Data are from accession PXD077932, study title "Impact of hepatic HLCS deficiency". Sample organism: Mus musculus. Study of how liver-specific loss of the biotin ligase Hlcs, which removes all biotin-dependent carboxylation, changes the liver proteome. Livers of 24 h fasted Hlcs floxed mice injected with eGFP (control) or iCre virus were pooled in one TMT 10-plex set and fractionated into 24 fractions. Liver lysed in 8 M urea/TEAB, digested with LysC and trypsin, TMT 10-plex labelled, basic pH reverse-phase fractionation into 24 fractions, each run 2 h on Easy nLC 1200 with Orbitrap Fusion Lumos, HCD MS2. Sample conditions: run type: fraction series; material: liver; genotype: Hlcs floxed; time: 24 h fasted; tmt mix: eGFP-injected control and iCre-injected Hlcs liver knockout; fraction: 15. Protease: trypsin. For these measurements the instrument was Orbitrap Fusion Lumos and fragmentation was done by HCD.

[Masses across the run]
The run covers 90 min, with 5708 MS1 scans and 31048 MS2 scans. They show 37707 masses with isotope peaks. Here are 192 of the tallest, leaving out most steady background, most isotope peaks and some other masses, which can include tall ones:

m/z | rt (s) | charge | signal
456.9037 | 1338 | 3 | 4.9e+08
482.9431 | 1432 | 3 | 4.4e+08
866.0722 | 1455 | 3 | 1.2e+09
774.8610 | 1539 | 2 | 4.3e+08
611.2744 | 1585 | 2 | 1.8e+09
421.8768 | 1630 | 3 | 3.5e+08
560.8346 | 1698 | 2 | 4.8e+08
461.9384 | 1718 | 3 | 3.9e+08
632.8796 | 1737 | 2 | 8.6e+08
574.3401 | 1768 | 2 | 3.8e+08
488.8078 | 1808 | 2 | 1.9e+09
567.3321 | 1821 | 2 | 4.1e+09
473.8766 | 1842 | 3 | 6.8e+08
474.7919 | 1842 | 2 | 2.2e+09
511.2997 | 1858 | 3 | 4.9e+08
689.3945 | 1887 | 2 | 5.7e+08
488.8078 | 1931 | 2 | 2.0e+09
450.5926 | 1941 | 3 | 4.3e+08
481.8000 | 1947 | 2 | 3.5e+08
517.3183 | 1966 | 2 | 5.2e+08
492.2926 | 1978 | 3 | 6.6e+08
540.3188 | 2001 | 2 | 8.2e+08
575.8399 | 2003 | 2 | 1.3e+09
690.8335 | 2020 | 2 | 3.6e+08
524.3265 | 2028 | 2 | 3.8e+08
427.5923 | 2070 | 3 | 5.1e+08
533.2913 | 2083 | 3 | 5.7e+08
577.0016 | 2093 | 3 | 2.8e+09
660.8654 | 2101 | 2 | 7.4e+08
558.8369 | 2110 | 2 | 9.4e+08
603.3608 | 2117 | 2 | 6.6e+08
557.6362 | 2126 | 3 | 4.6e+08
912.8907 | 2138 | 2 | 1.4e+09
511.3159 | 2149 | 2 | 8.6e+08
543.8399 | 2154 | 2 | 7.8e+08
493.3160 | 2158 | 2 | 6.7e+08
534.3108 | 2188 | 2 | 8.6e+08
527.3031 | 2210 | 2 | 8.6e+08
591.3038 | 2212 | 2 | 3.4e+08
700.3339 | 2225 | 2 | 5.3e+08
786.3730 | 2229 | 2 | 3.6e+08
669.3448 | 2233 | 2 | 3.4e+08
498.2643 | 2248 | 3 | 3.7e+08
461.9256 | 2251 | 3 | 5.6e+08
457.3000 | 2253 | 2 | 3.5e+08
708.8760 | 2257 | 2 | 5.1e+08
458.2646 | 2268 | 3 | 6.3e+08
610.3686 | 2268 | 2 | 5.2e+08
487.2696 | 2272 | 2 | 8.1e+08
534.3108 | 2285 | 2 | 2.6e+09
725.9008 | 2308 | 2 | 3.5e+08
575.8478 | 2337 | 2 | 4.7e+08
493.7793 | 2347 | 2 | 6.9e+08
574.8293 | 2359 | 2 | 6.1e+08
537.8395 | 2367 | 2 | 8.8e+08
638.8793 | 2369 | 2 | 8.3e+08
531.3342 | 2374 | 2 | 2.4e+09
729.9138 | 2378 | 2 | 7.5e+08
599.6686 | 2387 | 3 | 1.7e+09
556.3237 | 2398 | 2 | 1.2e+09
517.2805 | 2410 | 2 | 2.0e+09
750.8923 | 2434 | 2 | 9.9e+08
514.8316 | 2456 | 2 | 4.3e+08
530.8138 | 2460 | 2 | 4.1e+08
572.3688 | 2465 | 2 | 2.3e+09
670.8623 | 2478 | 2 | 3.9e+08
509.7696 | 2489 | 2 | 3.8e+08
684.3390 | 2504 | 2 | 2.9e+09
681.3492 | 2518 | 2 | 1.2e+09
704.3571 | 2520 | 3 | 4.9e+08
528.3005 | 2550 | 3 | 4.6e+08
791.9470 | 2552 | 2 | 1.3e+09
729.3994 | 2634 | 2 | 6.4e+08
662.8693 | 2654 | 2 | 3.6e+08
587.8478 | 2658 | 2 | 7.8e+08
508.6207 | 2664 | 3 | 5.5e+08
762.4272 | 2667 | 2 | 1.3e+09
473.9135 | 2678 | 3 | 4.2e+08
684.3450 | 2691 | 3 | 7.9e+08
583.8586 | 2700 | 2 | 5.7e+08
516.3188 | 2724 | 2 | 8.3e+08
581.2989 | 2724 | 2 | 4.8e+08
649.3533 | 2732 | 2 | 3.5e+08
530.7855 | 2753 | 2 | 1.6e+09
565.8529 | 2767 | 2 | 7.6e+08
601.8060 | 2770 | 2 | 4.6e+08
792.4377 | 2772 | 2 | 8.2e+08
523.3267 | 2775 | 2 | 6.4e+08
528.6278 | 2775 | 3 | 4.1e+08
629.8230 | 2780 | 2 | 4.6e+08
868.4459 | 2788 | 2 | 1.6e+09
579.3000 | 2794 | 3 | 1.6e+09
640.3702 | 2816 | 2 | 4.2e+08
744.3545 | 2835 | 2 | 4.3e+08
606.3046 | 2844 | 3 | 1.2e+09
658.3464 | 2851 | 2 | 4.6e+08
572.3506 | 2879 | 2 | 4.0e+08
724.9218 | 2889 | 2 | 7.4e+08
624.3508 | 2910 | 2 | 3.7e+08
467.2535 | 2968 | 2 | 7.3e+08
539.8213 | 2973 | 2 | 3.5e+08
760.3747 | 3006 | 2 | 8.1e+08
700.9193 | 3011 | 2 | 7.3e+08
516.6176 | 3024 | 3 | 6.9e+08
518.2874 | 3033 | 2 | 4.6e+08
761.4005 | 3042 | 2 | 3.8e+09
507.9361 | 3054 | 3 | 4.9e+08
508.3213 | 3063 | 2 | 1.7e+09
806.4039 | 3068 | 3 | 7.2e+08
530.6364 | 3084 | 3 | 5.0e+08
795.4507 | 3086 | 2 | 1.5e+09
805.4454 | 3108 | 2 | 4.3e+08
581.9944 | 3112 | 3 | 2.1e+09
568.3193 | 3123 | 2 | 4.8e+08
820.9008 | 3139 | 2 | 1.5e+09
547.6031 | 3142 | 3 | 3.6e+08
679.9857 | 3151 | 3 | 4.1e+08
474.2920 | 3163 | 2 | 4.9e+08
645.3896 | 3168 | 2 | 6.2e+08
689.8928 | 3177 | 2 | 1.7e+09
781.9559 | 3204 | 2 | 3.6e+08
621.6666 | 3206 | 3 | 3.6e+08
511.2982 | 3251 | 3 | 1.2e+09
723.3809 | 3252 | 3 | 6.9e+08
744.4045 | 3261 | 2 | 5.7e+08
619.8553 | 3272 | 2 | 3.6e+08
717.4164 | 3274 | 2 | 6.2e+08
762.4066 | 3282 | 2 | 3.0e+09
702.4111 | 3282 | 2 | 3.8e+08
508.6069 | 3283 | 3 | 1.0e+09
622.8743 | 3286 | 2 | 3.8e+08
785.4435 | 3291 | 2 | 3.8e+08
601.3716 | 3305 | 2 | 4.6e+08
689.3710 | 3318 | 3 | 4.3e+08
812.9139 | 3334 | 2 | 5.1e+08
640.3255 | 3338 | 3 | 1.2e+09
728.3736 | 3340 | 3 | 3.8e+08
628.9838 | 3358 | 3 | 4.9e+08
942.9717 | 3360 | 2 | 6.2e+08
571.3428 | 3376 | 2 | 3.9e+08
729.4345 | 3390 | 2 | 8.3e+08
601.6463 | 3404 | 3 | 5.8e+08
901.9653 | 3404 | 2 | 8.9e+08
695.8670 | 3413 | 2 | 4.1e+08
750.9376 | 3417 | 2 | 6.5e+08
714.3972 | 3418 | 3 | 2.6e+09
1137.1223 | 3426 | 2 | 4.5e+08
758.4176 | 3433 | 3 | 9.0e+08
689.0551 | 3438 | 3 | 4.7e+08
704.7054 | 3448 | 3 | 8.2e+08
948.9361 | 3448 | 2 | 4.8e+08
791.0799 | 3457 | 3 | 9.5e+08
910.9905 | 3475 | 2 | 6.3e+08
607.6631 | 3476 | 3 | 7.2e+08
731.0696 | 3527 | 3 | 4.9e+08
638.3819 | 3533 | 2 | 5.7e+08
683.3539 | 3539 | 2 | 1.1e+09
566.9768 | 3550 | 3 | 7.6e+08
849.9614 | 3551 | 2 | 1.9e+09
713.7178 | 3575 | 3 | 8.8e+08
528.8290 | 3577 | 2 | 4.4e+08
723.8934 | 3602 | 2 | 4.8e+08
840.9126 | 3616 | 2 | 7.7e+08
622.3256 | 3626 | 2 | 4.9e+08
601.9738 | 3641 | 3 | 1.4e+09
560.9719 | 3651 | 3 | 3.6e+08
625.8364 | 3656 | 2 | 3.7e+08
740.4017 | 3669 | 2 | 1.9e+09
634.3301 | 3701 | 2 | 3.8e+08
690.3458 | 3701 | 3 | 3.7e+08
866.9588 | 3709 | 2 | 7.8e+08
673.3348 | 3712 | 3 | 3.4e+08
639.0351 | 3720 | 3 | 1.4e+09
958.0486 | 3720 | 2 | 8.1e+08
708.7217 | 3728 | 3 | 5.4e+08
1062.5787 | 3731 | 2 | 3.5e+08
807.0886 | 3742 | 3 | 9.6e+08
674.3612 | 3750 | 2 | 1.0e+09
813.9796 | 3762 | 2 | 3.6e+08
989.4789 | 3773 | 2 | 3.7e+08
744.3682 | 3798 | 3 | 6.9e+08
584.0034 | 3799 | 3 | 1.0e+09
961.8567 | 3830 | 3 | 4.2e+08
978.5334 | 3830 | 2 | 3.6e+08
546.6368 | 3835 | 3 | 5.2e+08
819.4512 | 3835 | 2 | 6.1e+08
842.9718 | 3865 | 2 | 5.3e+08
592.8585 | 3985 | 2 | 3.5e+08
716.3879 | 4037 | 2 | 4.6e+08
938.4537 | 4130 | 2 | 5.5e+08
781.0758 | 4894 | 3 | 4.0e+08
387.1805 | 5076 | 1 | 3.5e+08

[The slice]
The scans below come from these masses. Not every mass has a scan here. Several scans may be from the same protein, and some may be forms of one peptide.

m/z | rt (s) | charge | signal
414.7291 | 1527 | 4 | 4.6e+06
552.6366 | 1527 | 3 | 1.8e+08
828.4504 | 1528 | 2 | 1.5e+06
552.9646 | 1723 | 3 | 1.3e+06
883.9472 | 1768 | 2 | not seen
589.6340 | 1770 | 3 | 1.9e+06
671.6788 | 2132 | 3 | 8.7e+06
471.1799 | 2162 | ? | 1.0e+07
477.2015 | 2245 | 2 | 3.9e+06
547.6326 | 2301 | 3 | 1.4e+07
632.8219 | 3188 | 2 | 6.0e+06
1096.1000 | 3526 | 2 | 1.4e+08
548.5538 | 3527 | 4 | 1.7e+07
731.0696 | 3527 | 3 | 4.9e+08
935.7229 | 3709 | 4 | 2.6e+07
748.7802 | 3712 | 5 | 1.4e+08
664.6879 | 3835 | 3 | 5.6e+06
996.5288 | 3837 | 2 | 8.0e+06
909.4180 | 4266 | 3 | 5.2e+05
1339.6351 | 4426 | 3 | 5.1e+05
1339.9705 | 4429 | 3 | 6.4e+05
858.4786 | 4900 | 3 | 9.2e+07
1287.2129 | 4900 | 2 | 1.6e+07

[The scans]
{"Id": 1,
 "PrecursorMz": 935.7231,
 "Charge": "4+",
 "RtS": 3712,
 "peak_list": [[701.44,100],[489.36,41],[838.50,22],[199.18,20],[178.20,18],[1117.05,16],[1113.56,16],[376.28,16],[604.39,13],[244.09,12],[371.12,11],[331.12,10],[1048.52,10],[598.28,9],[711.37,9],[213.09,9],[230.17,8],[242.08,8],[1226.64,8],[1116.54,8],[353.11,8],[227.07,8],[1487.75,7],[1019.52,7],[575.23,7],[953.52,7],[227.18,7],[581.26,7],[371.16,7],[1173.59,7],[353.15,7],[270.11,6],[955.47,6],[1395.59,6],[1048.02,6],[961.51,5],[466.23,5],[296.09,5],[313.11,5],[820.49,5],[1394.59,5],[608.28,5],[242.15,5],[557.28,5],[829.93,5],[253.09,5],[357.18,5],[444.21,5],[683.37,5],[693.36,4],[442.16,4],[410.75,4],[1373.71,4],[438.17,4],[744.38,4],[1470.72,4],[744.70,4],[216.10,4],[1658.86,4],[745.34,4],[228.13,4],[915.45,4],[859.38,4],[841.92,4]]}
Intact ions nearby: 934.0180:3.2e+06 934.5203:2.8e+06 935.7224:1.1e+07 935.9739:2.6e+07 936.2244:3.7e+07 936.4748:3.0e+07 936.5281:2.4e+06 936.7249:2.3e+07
Annotated peaks: y1 376.28 | y2 489.36 | y3 604.39 | y4 701.44 | y5 838.50 | y6 953.52 | y7 1113.56 | y8 1226.64 | y9 1373.71 | y10 1487.75 | y10^2+ 744.38 | y14^2+ 955.47 | y16^2+ 1048.02 | y17^2+ 1116.54 | y17^3+ 744.70 | b2 227.18 | y5-H2O 820.49 | y5-H2O^2+ 410.75 | y10-NH3 1470.72 | a2 199.18 | int. PD 213.09 | int. SGA 216.10 | int. LN 228.13 | int. LQ 242.15 | int. QD 244.09 | int. HD 253.09 | int. PDG 270.11 | int. QDS-H2O 313.11 | int. QDS 331.12 | int. LQD 357.18 | int. PDGT 371.16 | int. GQHD 438.17 | int. LQDS 444.21 | int. PDGTLN 598.28 | tag ion 230.17 | y16^2+ 13C 1048.52 | y17^2+ 13C 1117.05
First choice: LLQDSGAPDGTLNIIHGQHDAVNFIC[+57.0215]DHPDIK[+229.1629]
Confidence in the match: 98%

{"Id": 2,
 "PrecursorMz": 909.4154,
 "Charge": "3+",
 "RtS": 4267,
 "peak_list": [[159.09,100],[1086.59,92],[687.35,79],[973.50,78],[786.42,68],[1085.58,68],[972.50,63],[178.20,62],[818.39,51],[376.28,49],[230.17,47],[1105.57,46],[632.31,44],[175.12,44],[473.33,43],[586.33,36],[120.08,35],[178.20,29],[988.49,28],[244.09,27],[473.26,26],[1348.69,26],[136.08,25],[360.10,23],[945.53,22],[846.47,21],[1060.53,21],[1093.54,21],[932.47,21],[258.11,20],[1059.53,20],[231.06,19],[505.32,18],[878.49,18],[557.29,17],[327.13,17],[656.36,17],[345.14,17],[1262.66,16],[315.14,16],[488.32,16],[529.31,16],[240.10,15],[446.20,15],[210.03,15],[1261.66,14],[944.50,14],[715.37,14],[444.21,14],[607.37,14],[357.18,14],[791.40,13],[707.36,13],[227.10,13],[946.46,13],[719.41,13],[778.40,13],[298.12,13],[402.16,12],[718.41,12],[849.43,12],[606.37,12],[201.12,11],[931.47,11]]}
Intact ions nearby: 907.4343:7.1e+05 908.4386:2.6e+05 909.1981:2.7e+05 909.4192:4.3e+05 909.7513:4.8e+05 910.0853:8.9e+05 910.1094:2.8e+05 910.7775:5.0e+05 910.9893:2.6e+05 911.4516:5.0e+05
Annotated peaks: y1 175.12 | y5 529.31 | y6 586.33 | y7 715.37 | b4 632.31 | b5 818.39 | b6 931.47 | b7 988.49 | b8 1059.53 | int. GAW 315.14 | imm F 120.08 | imm W 159.09 | tag ion 230.17 | b8 13C 1060.53
First choice: [+229.1629]-DTGEWLGAWDNC[+57.0215]FTEEGPSAVR
Confidence in the match: 90%

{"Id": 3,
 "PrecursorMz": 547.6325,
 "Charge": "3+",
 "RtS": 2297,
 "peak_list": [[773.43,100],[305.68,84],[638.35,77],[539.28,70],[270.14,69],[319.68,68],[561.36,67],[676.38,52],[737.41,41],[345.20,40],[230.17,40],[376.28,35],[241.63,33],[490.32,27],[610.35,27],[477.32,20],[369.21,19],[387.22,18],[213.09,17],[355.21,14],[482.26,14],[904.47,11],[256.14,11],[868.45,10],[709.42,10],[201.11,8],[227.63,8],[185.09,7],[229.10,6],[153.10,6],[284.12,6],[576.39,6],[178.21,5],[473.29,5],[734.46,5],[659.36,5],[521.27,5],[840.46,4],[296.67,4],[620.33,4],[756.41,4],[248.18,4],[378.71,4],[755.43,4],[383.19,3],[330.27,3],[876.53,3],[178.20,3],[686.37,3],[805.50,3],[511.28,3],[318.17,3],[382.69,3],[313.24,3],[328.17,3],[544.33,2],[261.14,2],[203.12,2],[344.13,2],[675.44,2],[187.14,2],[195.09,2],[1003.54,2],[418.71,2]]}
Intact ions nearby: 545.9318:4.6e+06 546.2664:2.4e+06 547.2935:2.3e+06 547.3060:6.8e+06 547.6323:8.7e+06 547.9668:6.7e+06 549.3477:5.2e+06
Annotated peaks: y1 376.28 | y2 490.32 | y3 561.36 | y4 676.38 | y5 773.43 | y5^2+ 387.22 | y6 904.47 | y7 1003.54 | b1 345.20 | b2 482.26 | b2^2+ 241.63 | b3 539.28 | b3^2+ 270.14 | b4 638.35 | b4^2+ 319.68 | b5 737.41 | b5^2+ 369.21 | b6 868.45 | y2-NH3 473.29 | y3-NH3 544.33 | y4-NH3 659.36 | y5-H2O 755.43 | y5-NH3 756.41 | y5-NH3^2+ 378.71 | b3-H2O 521.27 | b3-H2O^2+ 261.14 | b4-H2O 620.33 | a3 511.28 | a4 610.35 | a5 709.42 | a6 840.46 | int. PD-CO 185.09 | int. HG 195.09 | int. MP-CO 201.11 | int. PD 213.09 | int. MP 229.10 | int. PDA 284.12 | int. VMP 328.17 | int. MPD 344.13 | tag ion 230.17
First choice: [+229.1629]-N[+0.9840]HGVVMPDANK[+229.1629]
Confidence in the match: 99%

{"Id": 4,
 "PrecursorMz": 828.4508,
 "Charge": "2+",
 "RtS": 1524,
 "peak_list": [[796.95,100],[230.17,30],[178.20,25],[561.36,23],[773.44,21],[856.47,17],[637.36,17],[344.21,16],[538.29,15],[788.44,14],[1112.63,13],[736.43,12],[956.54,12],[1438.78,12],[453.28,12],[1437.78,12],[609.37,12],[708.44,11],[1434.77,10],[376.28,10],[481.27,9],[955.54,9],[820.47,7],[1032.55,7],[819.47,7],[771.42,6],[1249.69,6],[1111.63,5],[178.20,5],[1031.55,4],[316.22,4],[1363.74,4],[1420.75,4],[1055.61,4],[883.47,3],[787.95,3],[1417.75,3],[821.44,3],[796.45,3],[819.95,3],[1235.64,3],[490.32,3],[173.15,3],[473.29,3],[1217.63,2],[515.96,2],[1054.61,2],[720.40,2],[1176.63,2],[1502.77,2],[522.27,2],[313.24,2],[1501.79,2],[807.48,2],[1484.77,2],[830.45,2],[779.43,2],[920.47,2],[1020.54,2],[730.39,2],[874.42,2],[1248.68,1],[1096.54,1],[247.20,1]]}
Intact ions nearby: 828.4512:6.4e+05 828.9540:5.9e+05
Relative to scan 3, the neutral mass is about 15.01 Da heavier. Recurring here: scan 3's y1, y2, y3 and y5. Moved by the same mass: scan 3's b6 to 883.47.
Annotated peaks: y1 376.28 | y2 490.32 | y3 561.36 | y5 773.44 | y6 920.47 | b1 344.21 | b2 481.27 | b3 538.29 | b4 637.36 | b5 736.43 | b6 883.47 | y2-NH3 473.29 | y6-CH4SO 856.47 | y7-CH4SO 955.54 | y8-CH4SO 1054.61 | y9-CH4SO 1111.63 | y10-CH4SO 1248.68 | b6-CH4SO 819.47 | b8-CH4SO 1031.55 | a1 316.22 | a2 453.28 | a4 609.37 | a5 708.44 | parent-CH4SO^2+ 796.45 | tag ion 230.17
First choice: [+229.1629]-NHGVVM[+15.9949]PDANK[+229.1629]
Confidence in the match: 99%

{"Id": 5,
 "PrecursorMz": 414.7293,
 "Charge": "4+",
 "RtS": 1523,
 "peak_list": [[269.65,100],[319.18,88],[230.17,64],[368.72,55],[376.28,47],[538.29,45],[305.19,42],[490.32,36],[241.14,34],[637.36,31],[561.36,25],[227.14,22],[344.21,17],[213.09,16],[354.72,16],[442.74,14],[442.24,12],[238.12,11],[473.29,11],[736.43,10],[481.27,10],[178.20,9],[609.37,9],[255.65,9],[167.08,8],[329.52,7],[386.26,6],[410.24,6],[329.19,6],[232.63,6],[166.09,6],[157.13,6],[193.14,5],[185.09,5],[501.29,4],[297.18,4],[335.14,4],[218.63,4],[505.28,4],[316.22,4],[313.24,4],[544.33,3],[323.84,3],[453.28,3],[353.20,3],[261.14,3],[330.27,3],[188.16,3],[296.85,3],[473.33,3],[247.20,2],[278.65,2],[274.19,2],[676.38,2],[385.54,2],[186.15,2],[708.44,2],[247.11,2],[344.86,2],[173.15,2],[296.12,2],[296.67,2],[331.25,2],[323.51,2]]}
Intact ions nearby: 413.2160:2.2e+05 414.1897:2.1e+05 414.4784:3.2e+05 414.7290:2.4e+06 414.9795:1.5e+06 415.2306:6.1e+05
The same neutral mass as scan 4, in a different charge state and at about the same time. The peaks in common include that scan's b1, b2, b3, b4, b5, y1, y2 and y3.
Annotated peaks: y1 376.28 | y2 490.32 | y3 561.36 | y4 676.38 | b1 344.21 | b2 481.27 | b2^2+ 241.14 | b3 538.29 | b3^2+ 269.65 | b4 637.36 | b4^2+ 319.18 | b5 736.43 | b5^2+ 368.72 | b6^2+ 442.24 | y2-NH3 473.29 | y3-NH3 544.33 | b2-NH3^2+ 232.63 | b3-NH3^2+ 261.14 | a1 316.22 | a2 453.28 | a4 609.37 | a5 708.44 | int. PD-CO 185.09 | int. PD 213.09 | int. VM[+15.9949] 247.11 | tag ion 230.17
First choice: [+229.1629]-NHGVVM[+15.9949]PDANK[+229.1629]
Confidence in the match: 99%

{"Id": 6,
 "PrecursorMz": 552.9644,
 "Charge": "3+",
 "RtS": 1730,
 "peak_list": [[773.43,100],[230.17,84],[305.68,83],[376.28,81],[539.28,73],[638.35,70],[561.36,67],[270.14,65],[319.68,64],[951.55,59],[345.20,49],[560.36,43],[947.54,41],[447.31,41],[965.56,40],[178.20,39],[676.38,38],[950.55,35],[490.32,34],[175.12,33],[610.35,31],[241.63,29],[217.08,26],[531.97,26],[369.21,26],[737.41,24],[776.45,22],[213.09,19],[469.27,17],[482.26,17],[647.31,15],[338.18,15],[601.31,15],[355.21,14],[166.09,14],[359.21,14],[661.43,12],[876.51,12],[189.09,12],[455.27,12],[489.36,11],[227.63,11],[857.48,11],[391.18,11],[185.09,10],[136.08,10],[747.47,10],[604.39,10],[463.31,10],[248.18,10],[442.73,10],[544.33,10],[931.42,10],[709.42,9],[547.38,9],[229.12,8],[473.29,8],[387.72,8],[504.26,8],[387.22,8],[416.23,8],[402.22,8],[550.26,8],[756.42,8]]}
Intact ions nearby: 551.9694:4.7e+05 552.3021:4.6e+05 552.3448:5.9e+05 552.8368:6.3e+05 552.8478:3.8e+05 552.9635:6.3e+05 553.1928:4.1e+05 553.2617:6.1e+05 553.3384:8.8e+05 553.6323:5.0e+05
Relative to scan 5, the neutral mass is about 0.98 Da heavier. The peaks in common include scan 5's y1, y2, y3 and y4. Moved by the same mass, divided by the ion's charge: scan 5's b1 to 345.20, b2 to 482.26, b2^2+ to 241.63, b3 to 539.28, b3^2+ to 270.14.
Annotated peaks: y1 376.28 | y2 490.32 | y3 561.36 | y4 676.38 | y5 773.43 | y5^2+ 387.22 | b1 345.20 | b2 482.26 | b2^2+ 241.63 | b3 539.28 | b3^2+ 270.14 | b4 638.35 | b4^2+ 319.68 | b5 737.41 | b5^2+ 369.21 | b6^2+ 442.73 | y2-NH3 473.29 | y3-NH3 544.33 | a4 610.35 | a5 709.42 | int. PD-CO 185.09 | int. PD 213.09 | tag ion 230.17
First choice: [+229.1629]-N[+0.9840]HGVVM[+15.9949]PDANK[+229.1629]
Confidence in the match: 99%

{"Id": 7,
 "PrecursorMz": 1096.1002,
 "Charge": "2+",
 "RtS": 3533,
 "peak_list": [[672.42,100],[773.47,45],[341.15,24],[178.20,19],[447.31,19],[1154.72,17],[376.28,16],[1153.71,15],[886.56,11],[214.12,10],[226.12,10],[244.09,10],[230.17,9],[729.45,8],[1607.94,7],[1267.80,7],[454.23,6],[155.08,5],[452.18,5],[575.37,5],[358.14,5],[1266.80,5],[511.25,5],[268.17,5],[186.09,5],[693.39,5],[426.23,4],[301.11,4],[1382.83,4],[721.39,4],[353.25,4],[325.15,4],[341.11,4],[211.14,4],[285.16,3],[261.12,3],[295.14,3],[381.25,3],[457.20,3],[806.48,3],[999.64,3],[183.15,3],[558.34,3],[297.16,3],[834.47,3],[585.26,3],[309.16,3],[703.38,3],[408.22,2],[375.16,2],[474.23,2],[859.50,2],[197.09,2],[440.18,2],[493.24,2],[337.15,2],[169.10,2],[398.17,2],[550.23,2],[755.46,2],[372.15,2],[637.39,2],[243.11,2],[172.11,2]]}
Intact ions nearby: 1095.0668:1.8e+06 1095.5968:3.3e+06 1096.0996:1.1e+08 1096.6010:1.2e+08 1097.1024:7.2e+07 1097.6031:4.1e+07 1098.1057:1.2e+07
Annotated peaks: y1 376.28 | y2 447.31 | y3 575.37 | y4 672.42 | y5 773.47 | y6 886.56 | y7 999.64 | y9 1153.71 | y10 1266.80 | b2 214.12 | b3 285.16 | b5 457.20 | b6 585.26 | y3-NH3 558.34 | y5-H2O 755.46 | b2-NH3 197.09 | b4-NH3 325.15 | b5-NH3 440.18 | int. PG 155.08 | int. PL-CO 183.15 | int. NA 186.09 | int. PL 211.14 | int. QP 226.12 | int. NAG 243.11 | int. DQ 244.09 | int. LGP 268.17 | int. PQA 297.16 | int. GDQ 301.11 | int. DQP 341.15 | int. NAGD 358.14 | int. AGDQ 372.15 | int. LGPL 381.25 | int. GDQP 398.17 | int. PGADL 454.23 | int. PGADLG 511.25 | tag ion 230.17 | y9 13C 1154.72 | y10 13C 1267.80
First choice: VNAGDQPGADLGPLITPQAK[+229.1629]
Confidence in the match: 99%

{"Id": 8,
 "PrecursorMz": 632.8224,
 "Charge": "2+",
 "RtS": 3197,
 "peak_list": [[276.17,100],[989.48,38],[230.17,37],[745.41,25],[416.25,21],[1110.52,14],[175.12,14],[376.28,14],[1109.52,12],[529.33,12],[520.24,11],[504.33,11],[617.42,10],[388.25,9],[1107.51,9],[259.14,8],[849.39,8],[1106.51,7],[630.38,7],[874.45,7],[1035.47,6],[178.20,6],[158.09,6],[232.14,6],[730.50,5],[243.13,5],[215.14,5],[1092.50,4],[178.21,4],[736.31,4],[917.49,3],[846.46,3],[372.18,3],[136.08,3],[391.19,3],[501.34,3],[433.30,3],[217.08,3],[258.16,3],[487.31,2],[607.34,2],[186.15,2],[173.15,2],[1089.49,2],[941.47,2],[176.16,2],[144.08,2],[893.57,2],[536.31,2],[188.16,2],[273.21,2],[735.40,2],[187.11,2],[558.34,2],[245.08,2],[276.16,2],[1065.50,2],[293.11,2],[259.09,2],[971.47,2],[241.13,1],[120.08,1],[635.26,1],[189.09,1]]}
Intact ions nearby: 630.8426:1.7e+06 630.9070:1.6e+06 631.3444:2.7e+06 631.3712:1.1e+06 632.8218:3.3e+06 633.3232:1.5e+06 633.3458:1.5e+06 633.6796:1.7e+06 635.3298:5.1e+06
Annotated peaks: y1 175.12 | y2 276.17 | y3 391.19 | y4 520.24 | y5 635.26 | y6 736.31 | y7 849.39 | b1 416.25 | b2 529.33 | b3 630.38 | b4 745.41 | b5 874.45 | b6 989.48 | y1-NH3 158.09 | y2-H2O 258.16 | y2-NH3 259.14 | b6-H2O 971.47 | a1 388.25 | a2 501.34 | a5 846.46 | int. TD-CO 189.09 | int. LT 215.14 | int. TD 217.08 | int. DE 245.08 | tag ion 230.17
First choice: [+229.1629]-WLTDEDTR
Confidence in the match: 99%

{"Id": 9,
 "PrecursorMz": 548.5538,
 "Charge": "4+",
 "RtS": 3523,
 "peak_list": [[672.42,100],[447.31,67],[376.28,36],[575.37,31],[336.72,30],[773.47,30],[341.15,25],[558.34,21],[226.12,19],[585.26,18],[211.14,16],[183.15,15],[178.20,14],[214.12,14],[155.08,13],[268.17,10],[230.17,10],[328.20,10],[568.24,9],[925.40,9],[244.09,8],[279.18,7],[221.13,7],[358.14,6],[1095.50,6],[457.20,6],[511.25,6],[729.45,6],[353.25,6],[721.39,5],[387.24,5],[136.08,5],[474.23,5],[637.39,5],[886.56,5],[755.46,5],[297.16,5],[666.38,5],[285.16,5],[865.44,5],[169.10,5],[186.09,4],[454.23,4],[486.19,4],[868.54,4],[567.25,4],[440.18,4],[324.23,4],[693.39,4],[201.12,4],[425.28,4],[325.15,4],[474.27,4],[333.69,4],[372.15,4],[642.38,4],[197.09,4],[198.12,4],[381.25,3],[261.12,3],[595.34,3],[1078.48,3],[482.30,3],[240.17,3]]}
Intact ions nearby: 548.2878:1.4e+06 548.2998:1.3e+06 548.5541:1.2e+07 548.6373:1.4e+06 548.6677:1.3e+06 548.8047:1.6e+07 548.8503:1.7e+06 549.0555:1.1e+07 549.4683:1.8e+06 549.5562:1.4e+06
The same neutral mass as scan 7, at another charge and at about the same time. The peaks in common include scan 7's b5, b6, y1, y2, y3, y4, y5 and y6.
Annotated peaks: y1 376.28 | y2 447.31 | y3 575.37 | y4 672.42 | y4^2+ 336.72 | y5 773.47 | y5^2+ 387.24 | y6 886.56 | b2 214.12 | b3 285.16 | b5 457.20 | b6 585.26 | b10 925.40 | b12 1095.50 | y3-NH3 558.34 | y4-NH3^2+ 328.20 | y6-H2O 868.54 | b2-NH3 197.09 | b4-NH3 325.15 | b5-NH3 440.18 | b6-H2O 567.25 | b6-NH3 568.24 | b12-NH3 1078.48 | int. PG 155.08 | int. PL-CO 183.15 | int. NA 186.09 | int. QP-CO 198.12 | int. PL 211.14 | int. QP 226.12 | int. DQ 244.09 | int. LGP 268.17 | int. PQA 297.16 | int. PLI 324.23 | int. DQP 341.15 | int. NAGD 358.14 | int. AGDQ 372.15 | int. LGPL 381.25 | int. PLIT 425.28 | int. PGADL 454.23 | int. PGADLG 511.25 | tag ion 230.17
First choice: VNAGDQPGADLGPLITPQAK[+229.1629]
Confidence in the match: 99%

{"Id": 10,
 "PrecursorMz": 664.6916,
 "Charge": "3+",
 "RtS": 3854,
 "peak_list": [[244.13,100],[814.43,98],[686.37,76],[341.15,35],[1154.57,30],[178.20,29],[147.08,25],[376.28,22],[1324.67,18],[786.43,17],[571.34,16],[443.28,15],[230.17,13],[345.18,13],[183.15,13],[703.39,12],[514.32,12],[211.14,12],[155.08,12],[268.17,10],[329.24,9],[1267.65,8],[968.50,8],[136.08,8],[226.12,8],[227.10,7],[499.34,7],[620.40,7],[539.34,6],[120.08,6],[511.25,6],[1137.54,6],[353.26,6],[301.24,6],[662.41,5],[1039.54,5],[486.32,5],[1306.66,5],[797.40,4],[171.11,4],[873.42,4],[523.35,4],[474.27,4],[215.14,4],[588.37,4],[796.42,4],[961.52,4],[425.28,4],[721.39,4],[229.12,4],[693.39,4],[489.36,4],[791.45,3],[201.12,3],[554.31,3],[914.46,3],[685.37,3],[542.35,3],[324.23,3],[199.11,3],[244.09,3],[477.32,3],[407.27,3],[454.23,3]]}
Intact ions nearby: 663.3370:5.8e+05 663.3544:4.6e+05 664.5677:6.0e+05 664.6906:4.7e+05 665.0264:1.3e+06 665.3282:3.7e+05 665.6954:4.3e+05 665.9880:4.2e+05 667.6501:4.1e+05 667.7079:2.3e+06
Annotated peaks: y1 147.08 | y2 244.13 | y3 345.18 | b1 329.24 | b2 443.28 | b3 514.32 | b4 571.34 | b5 686.37 | b6 814.43 | b8 968.50 | b9 1039.54 | b10 1154.57 | b11 1267.65 | b12 1324.67 | y2-H2O 226.12 | y2-NH3 227.10 | b2-H2O 425.28 | b4-NH3 554.31 | b6-H2O 796.42 | b6-NH3 797.40 | b10-NH3 1137.54 | b12-H2O 1306.66 | a1 301.24 | a3 486.32 | a6 786.43 | int. PG 155.08 | int. LG 171.11 | int. PL-CO 183.15 | int. TP 199.11 | int. DL-CO 201.12 | int. PL 211.14 | int. IT 215.14 | int. DL 229.12 | int. DQ 244.09 | int. LGP 268.17 | int. PLI 324.23 | int. DQP 341.15 | int. PGADL 454.23 | int. PGADLG 511.25 | tag ion 230.17
First choice: [+229.1629]-VNAGDQPGADLGPLITPQ
Confidence in the match: 99%

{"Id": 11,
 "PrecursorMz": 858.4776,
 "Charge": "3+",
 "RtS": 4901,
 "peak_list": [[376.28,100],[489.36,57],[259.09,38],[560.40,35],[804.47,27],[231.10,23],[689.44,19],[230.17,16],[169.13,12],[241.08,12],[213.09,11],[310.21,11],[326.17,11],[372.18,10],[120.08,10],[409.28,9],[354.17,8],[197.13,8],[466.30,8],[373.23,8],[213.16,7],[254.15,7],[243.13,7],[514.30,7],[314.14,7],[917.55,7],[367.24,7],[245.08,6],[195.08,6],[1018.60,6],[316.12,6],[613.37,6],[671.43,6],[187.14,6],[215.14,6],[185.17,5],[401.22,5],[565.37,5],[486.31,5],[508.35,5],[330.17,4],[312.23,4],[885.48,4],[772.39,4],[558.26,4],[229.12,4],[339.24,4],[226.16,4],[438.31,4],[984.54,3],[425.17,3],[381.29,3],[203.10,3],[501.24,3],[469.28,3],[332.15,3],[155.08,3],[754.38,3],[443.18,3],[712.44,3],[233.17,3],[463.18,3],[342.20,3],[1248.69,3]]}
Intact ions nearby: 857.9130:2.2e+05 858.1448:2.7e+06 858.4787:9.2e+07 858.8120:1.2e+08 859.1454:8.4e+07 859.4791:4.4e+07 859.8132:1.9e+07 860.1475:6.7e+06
Annotated peaks: y1 376.28 | y2 489.36 | y3 560.40 | y4 689.44 | y5 804.47 | y6 917.55 | y7 1018.60 | y9 1248.69 | b2 259.09 | b3 372.18 | b7 772.39 | b8 885.48 | b9 984.54 | y4-H2O 671.43 | b2-H2O 241.08 | b3-H2O 354.17 | b4-H2O 501.24 | b5-H2O 558.26 | b7-H2O 754.38 | a2 231.10 | int. GP 155.08 | int. PV-CO 169.13 | int. VL-CO 185.17 | int. TL-CO 187.14 | int. PV 197.13 | int. VL 213.16 | int. TL 215.14 | int. LD 229.12 | int. EI 243.13 | int. DE 245.08 | int. GPV 254.15 | int. PVL 310.21 | int. VLV 312.23 | int. TET-H2O 314.14 | int. DEA 316.12 | int. TLD 330.17 | int. TET 332.15 | int. VLE 342.20 | int. GPVL 367.24 | int. FGPV 401.22 | int. PVLV 409.28 | int. PVLVV 508.35 | imm F 120.08 | tag ion 230.17
First choice: EEIFGPVLVVLETETLDEAIK[+229.1629]
Confidence in the match: 99%

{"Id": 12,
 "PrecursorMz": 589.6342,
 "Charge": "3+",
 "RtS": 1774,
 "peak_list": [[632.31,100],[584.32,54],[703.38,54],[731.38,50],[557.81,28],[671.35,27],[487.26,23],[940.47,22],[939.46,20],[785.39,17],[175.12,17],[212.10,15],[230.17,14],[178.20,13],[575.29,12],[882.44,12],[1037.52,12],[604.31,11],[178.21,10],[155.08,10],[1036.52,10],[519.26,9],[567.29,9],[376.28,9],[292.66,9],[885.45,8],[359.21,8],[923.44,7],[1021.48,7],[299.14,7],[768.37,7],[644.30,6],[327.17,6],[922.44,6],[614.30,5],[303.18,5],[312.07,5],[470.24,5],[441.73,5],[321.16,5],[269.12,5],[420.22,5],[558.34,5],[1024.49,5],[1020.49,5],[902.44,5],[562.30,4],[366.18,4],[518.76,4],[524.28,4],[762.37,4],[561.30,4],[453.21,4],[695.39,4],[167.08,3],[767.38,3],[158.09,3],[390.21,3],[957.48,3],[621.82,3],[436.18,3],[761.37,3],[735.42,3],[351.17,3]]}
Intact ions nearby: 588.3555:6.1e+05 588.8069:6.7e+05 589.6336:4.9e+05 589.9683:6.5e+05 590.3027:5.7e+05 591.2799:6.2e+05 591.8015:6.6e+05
Annotated peaks: y1 175.12 | y3 390.21 | y4 487.26 | y5 584.32 | y5^2+ 292.66 | y6 671.35 | y7 785.39 | y8 882.44 | y8^2+ 441.73 | y9 939.46 | y9^2+ 470.24 | y10 1036.52 | y10^2+ 518.76 | b1 359.21 | b3 575.29 | b4 632.31 | b5 731.38 | b7 885.45 | y1-NH3 158.09 | y5-NH3 567.29 | y6-H2O^2+ 327.17 | y7-H2O 767.38 | y7-NH3 768.37 | y9-NH3 922.44 | b4-H2O 614.30 | a4 604.31 | a5 703.38 | int. PG 155.08 | int. PN 212.10 | int. GPN 269.12 | int. PNS 299.14 | int. PGPN 366.18 | int. PGPNS 453.21 | tag ion 230.17 | y9 13C 940.47 | y10 13C 1037.52
First choice: [+229.1629]-EESGVPGPNSPPTNR
Confidence in the match: 99%

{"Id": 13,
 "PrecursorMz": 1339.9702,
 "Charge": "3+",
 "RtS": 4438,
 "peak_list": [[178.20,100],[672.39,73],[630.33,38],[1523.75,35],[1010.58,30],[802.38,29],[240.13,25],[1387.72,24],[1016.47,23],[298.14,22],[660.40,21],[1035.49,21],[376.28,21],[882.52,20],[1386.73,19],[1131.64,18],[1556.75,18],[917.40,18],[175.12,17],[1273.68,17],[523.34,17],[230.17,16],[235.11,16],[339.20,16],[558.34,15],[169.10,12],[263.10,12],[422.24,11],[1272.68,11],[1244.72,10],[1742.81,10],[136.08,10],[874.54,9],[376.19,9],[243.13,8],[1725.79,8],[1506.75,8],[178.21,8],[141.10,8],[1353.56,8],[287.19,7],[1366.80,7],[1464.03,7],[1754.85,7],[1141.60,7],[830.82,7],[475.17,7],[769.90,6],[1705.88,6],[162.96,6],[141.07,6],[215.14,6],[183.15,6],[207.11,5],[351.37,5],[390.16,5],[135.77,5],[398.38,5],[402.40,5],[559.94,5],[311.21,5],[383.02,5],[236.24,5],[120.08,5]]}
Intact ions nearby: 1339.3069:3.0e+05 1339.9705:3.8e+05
Annotated peaks: y1 175.12 | y6 630.33 | y8 802.38 | y9 917.40 | y10 1016.47 | b1 287.19 | b4 558.34 | b5 672.39 | b7 882.52 | b8 1010.58 | b10 1272.68 | b11 1386.73 | int. PAE 298.14 | int. PLQ 339.20 | imm F 120.08 | imm Y 136.08 | tag ion 230.17 | b10 13C 1273.68 | b11 13C 1387.72
First choice: [+229.1629]-GTGLNPLQFDNPAELYVDDTGEM[+15.9949]YIVDGDGGLNNR isolated at M+3
Confidence in the match: 85%

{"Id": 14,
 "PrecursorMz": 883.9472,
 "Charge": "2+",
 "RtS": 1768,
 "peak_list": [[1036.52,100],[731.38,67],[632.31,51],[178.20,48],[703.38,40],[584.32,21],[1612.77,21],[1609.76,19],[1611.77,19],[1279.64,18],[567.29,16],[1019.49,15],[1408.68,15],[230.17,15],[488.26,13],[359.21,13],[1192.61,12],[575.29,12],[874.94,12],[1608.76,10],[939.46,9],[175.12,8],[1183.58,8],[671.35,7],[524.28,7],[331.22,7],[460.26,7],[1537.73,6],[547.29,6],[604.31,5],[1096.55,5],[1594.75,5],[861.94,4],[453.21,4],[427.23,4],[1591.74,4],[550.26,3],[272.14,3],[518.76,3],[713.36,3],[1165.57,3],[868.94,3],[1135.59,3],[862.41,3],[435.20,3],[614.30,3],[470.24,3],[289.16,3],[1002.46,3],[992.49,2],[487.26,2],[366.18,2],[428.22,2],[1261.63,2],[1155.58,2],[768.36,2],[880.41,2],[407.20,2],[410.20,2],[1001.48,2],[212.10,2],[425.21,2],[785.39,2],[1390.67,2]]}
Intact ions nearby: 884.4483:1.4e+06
The same neutral mass as scan 12, at another charge and at about the same time. The peaks in common include scan 12's y4, y5, y6, y7, y9, y9^2+, y10 and y10^2+.
Annotated peaks: y1 175.12 | y2 289.16 | y4 487.26 | y5 584.32 | y6 671.35 | y7 785.39 | y9 939.46 | y9^2+ 470.24 | y10 1036.52 | y10^2+ 518.76 | y11 1135.59 | y12 1192.61 | y13 1279.64 | y14 1408.68 | b1 359.21 | b2 488.26 | b3 575.29 | b4 632.31 | b5 731.38 | b9 1096.55 | b10 1183.58 | y2-NH3 272.14 | y5-NH3 567.29 | y7-NH3 768.36 | y10-NH3 1019.49 | y13-H2O 1261.63 | y14-H2O 1390.67 | b4-H2O 614.30 | b5-H2O 713.36 | b10-H2O 1165.57 | a1 331.22 | a2 460.26 | a3 547.29 | a4 604.31 | a5 703.38 | a10 1155.58 | parent-H2O^2+ 874.94 | int. PN 212.10 | int. PGPN 366.18 | int. PPTN 410.20 | int. PGPNS 453.21 | int. PGPNSP 550.26 | tag ion 230.17
First choice: [+229.1629]-EESGVPGPNSPPTNR
Confidence in the match: 99%

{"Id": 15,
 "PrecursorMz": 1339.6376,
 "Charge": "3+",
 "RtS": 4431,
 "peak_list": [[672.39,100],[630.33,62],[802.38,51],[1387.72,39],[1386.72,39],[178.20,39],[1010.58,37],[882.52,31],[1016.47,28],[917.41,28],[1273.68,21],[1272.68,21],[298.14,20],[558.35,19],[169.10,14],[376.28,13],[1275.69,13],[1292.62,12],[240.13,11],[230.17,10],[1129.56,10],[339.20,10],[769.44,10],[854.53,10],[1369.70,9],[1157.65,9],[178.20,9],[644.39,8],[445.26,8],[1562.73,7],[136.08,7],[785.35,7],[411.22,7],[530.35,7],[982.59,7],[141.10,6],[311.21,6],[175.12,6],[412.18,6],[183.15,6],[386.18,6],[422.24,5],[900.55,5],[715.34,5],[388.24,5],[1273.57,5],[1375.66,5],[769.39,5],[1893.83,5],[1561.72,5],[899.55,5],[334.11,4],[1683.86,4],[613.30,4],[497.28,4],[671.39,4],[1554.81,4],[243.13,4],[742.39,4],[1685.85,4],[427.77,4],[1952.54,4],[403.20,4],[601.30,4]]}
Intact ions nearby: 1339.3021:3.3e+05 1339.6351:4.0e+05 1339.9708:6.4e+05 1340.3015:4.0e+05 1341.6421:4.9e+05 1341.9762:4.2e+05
Annotated peaks: y1 175.12 | y3 403.20 | y6 630.33 | y8 802.38 | y9 917.41 | y10 1016.47 | y11 1129.56 | y12 1292.62 | b2 388.24 | b3 445.26 | b4 558.35 | b5 672.39 | b6 769.44 | b7 882.52 | b8 1010.58 | b9 1157.65 | b10 1272.68 | b11 1386.72 | b13 1554.81 | b14 1683.86 | y3-NH3 386.18 | y6-NH3 613.30 | y8-NH3 785.35 | y13-CH4SO 1375.66 | y15-CH4SO 1561.72 | b11-NH3 1369.70 | a4 530.35 | a5 644.39 | a7 854.53 | a8 982.59 | int. PA-CO 141.10 | int. PA 169.10 | int. EL 243.13 | int. PAE 298.14 | int. GEM[+15.9949] 334.11 | int. PLQ 339.20 | int. PAEL 411.22 | int. NPAE 412.18 | int. PLQFD 601.30 | int. PLQFDN 715.34 | imm Y 136.08 | tag ion 230.17 | b10 13C 1273.68 | b11 13C 1387.72 | y15-CH4SO 13C 1562.73
First choice: [+229.1629]-GTGLNPLQFDNPAELYVDDTGEM[+15.9949]YIVDGDGGLNNR isolated at M+2
Confidence in the match: 99%

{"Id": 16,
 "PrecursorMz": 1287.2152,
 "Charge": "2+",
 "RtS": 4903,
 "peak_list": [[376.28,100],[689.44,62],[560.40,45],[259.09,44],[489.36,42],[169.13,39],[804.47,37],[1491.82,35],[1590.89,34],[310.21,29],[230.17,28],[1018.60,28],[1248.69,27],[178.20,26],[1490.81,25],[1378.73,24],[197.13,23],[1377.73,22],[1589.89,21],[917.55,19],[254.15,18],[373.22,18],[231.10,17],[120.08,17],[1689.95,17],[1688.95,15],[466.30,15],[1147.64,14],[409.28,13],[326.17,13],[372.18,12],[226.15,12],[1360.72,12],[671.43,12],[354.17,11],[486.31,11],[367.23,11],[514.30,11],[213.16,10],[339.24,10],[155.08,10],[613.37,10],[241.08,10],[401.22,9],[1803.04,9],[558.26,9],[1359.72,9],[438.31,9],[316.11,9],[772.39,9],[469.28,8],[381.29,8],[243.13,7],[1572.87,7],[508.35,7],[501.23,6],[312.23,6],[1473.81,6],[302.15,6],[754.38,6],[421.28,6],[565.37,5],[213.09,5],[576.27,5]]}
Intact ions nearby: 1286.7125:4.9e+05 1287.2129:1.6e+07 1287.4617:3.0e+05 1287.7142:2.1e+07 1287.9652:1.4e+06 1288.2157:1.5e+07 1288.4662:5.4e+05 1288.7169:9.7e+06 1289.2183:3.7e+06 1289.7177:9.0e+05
The same neutral mass as scan 11, at another charge and at about the same time. Shared peaks include scan 11's y1, y2, y3, y4, y5, y6, y7 and y9.
Annotated peaks: y1 376.28 | y2 489.36 | y3 560.40 | y4 689.44 | y5 804.47 | y6 917.55 | y7 1018.60 | y8 1147.64 | y9 1248.69 | y10 1377.73 | y11 1490.81 | y12 1589.89 | y13 1688.95 | b2 259.09 | b3 372.18 | b5 576.27 | b7 772.39 | y4-H2O 671.43 | y10-H2O 1359.72 | b2-H2O 241.08 | b3-H2O 354.17 | b4-H2O 501.23 | b5-H2O 558.26 | b7-H2O 754.38 | a2 231.10 | int. GP 155.08 | int. PV-CO 169.13 | int. PV 197.13 | int. VL 213.16 | int. EI 243.13 | int. GPV 254.15 | int. FGP 302.15 | int. PVL 310.21 | int. VLV 312.23 | int. DEA 316.11 | int. GPVL 367.23 | int. FGPV 401.22 | int. PVLV 409.28 | int. PVLVV 508.35 | imm F 120.08 | tag ion 230.17 | y10-H2O 13C 1360.72 | y10 13C 1378.73 | y11 13C 1491.82 | y12 13C 1590.89 | y13 13C 1689.95
First choice: EEIFGPVLVVLETETLDEAIK[+229.1629]
Confidence in the match: 99%

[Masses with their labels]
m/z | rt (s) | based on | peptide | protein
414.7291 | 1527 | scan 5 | [+229.1629]-NHGVVM[+15.9949]PDANK[+229.1629] | Aldh6a1
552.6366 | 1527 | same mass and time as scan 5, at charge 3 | [+229.1629]-NHGVVM[+15.9949]PDANK[+229.1629] | Aldh6a1
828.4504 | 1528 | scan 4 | [+229.1629]-NHGVVM[+15.9949]PDANK[+229.1629] | Aldh6a1
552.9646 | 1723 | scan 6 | [+229.1629]-N[+0.9840]HGVVM[+15.9949]PDANK[+229.1629] | Aldh6a1
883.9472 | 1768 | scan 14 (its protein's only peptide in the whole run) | [+229.1629]-EESGVPGPNSPPTNR | Slc29a1 (rests on one peptide)
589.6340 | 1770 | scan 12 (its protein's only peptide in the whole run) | [+229.1629]-EESGVPGPNSPPTNR | Slc29a1 (rests on one peptide)
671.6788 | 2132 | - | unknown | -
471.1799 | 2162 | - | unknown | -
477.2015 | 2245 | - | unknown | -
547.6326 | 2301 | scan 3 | [+229.1629]-N[+0.9840]HGVVMPDANK[+229.1629] | Aldh6a1
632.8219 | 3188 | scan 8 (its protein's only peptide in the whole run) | [+229.1629]-WLTDEDTR | Os9 (rests on one peptide)
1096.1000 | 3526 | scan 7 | VNAGDQPGADLGPLITPQAK[+229.1629] | Aldh6a1
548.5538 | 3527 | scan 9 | VNAGDQPGADLGPLITPQAK[+229.1629] | Aldh6a1
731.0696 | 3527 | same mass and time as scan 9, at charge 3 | VNAGDQPGADLGPLITPQAK[+229.1629] | Aldh6a1
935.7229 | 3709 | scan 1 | LLQDSGAPDGTLNIIHGQHDAVNFIC[+57.0215]DHPDIK[+229.1629] | Aldh6a1
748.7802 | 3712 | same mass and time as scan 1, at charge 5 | LLQDSGAPDGTLNIIHGQHDAVNFIC[+57.0215]DHPDIK[+229.1629] | Aldh6a1
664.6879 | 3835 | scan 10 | [+229.1629]-VNAGDQPGADLGPLITPQ | Aldh6a1
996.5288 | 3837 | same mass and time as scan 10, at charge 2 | [+229.1629]-VNAGDQPGADLGPLITPQ | Aldh6a1
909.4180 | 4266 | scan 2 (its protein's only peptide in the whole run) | [+229.1629]-DTGEWLGAWDNC[+57.0215]FTEEGPSAVR | Nhlrc3 (rests on one peptide)
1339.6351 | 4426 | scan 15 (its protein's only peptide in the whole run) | [+229.1629]-GTGLNPLQFDNPAELYVDDTGEM[+15.9949]YIVDGDGGLNNR isolated at M+2 | Nhlrc3 (rests on one peptide)
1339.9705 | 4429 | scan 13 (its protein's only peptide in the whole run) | [+229.1629]-GTGLNPLQFDNPAELYVDDTGEM[+15.9949]YIVDGDGGLNNR isolated at M+3 | Nhlrc3 (rests on one peptide)
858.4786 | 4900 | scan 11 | EEIFGPVLVVLETETLDEAIK[+229.1629] | Aldh6a1
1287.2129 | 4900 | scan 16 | EEIFGPVLVVLETETLDEAIK[+229.1629] | Aldh6a1

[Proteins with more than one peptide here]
- Scans 1, 3, 4, 5, 6, 7, 9, 10, 11 and 16: 5 peptides of Methylmalonate-semialdehyde/malonate-semialdehyde dehydrogenase [acylating], mitochondrial (Aldh6a1, Q9EQ20). These scans cover residues 224-255, 288-298, 345-364 and 416-436 of its 535 residues.
- Scans 2, 13 and 15: 2 peptides of NHL repeat-containing protein 3 (Nhlrc3, Q8CCH2). These scans cover residues 155-189 and 243-264 of its 347 residues.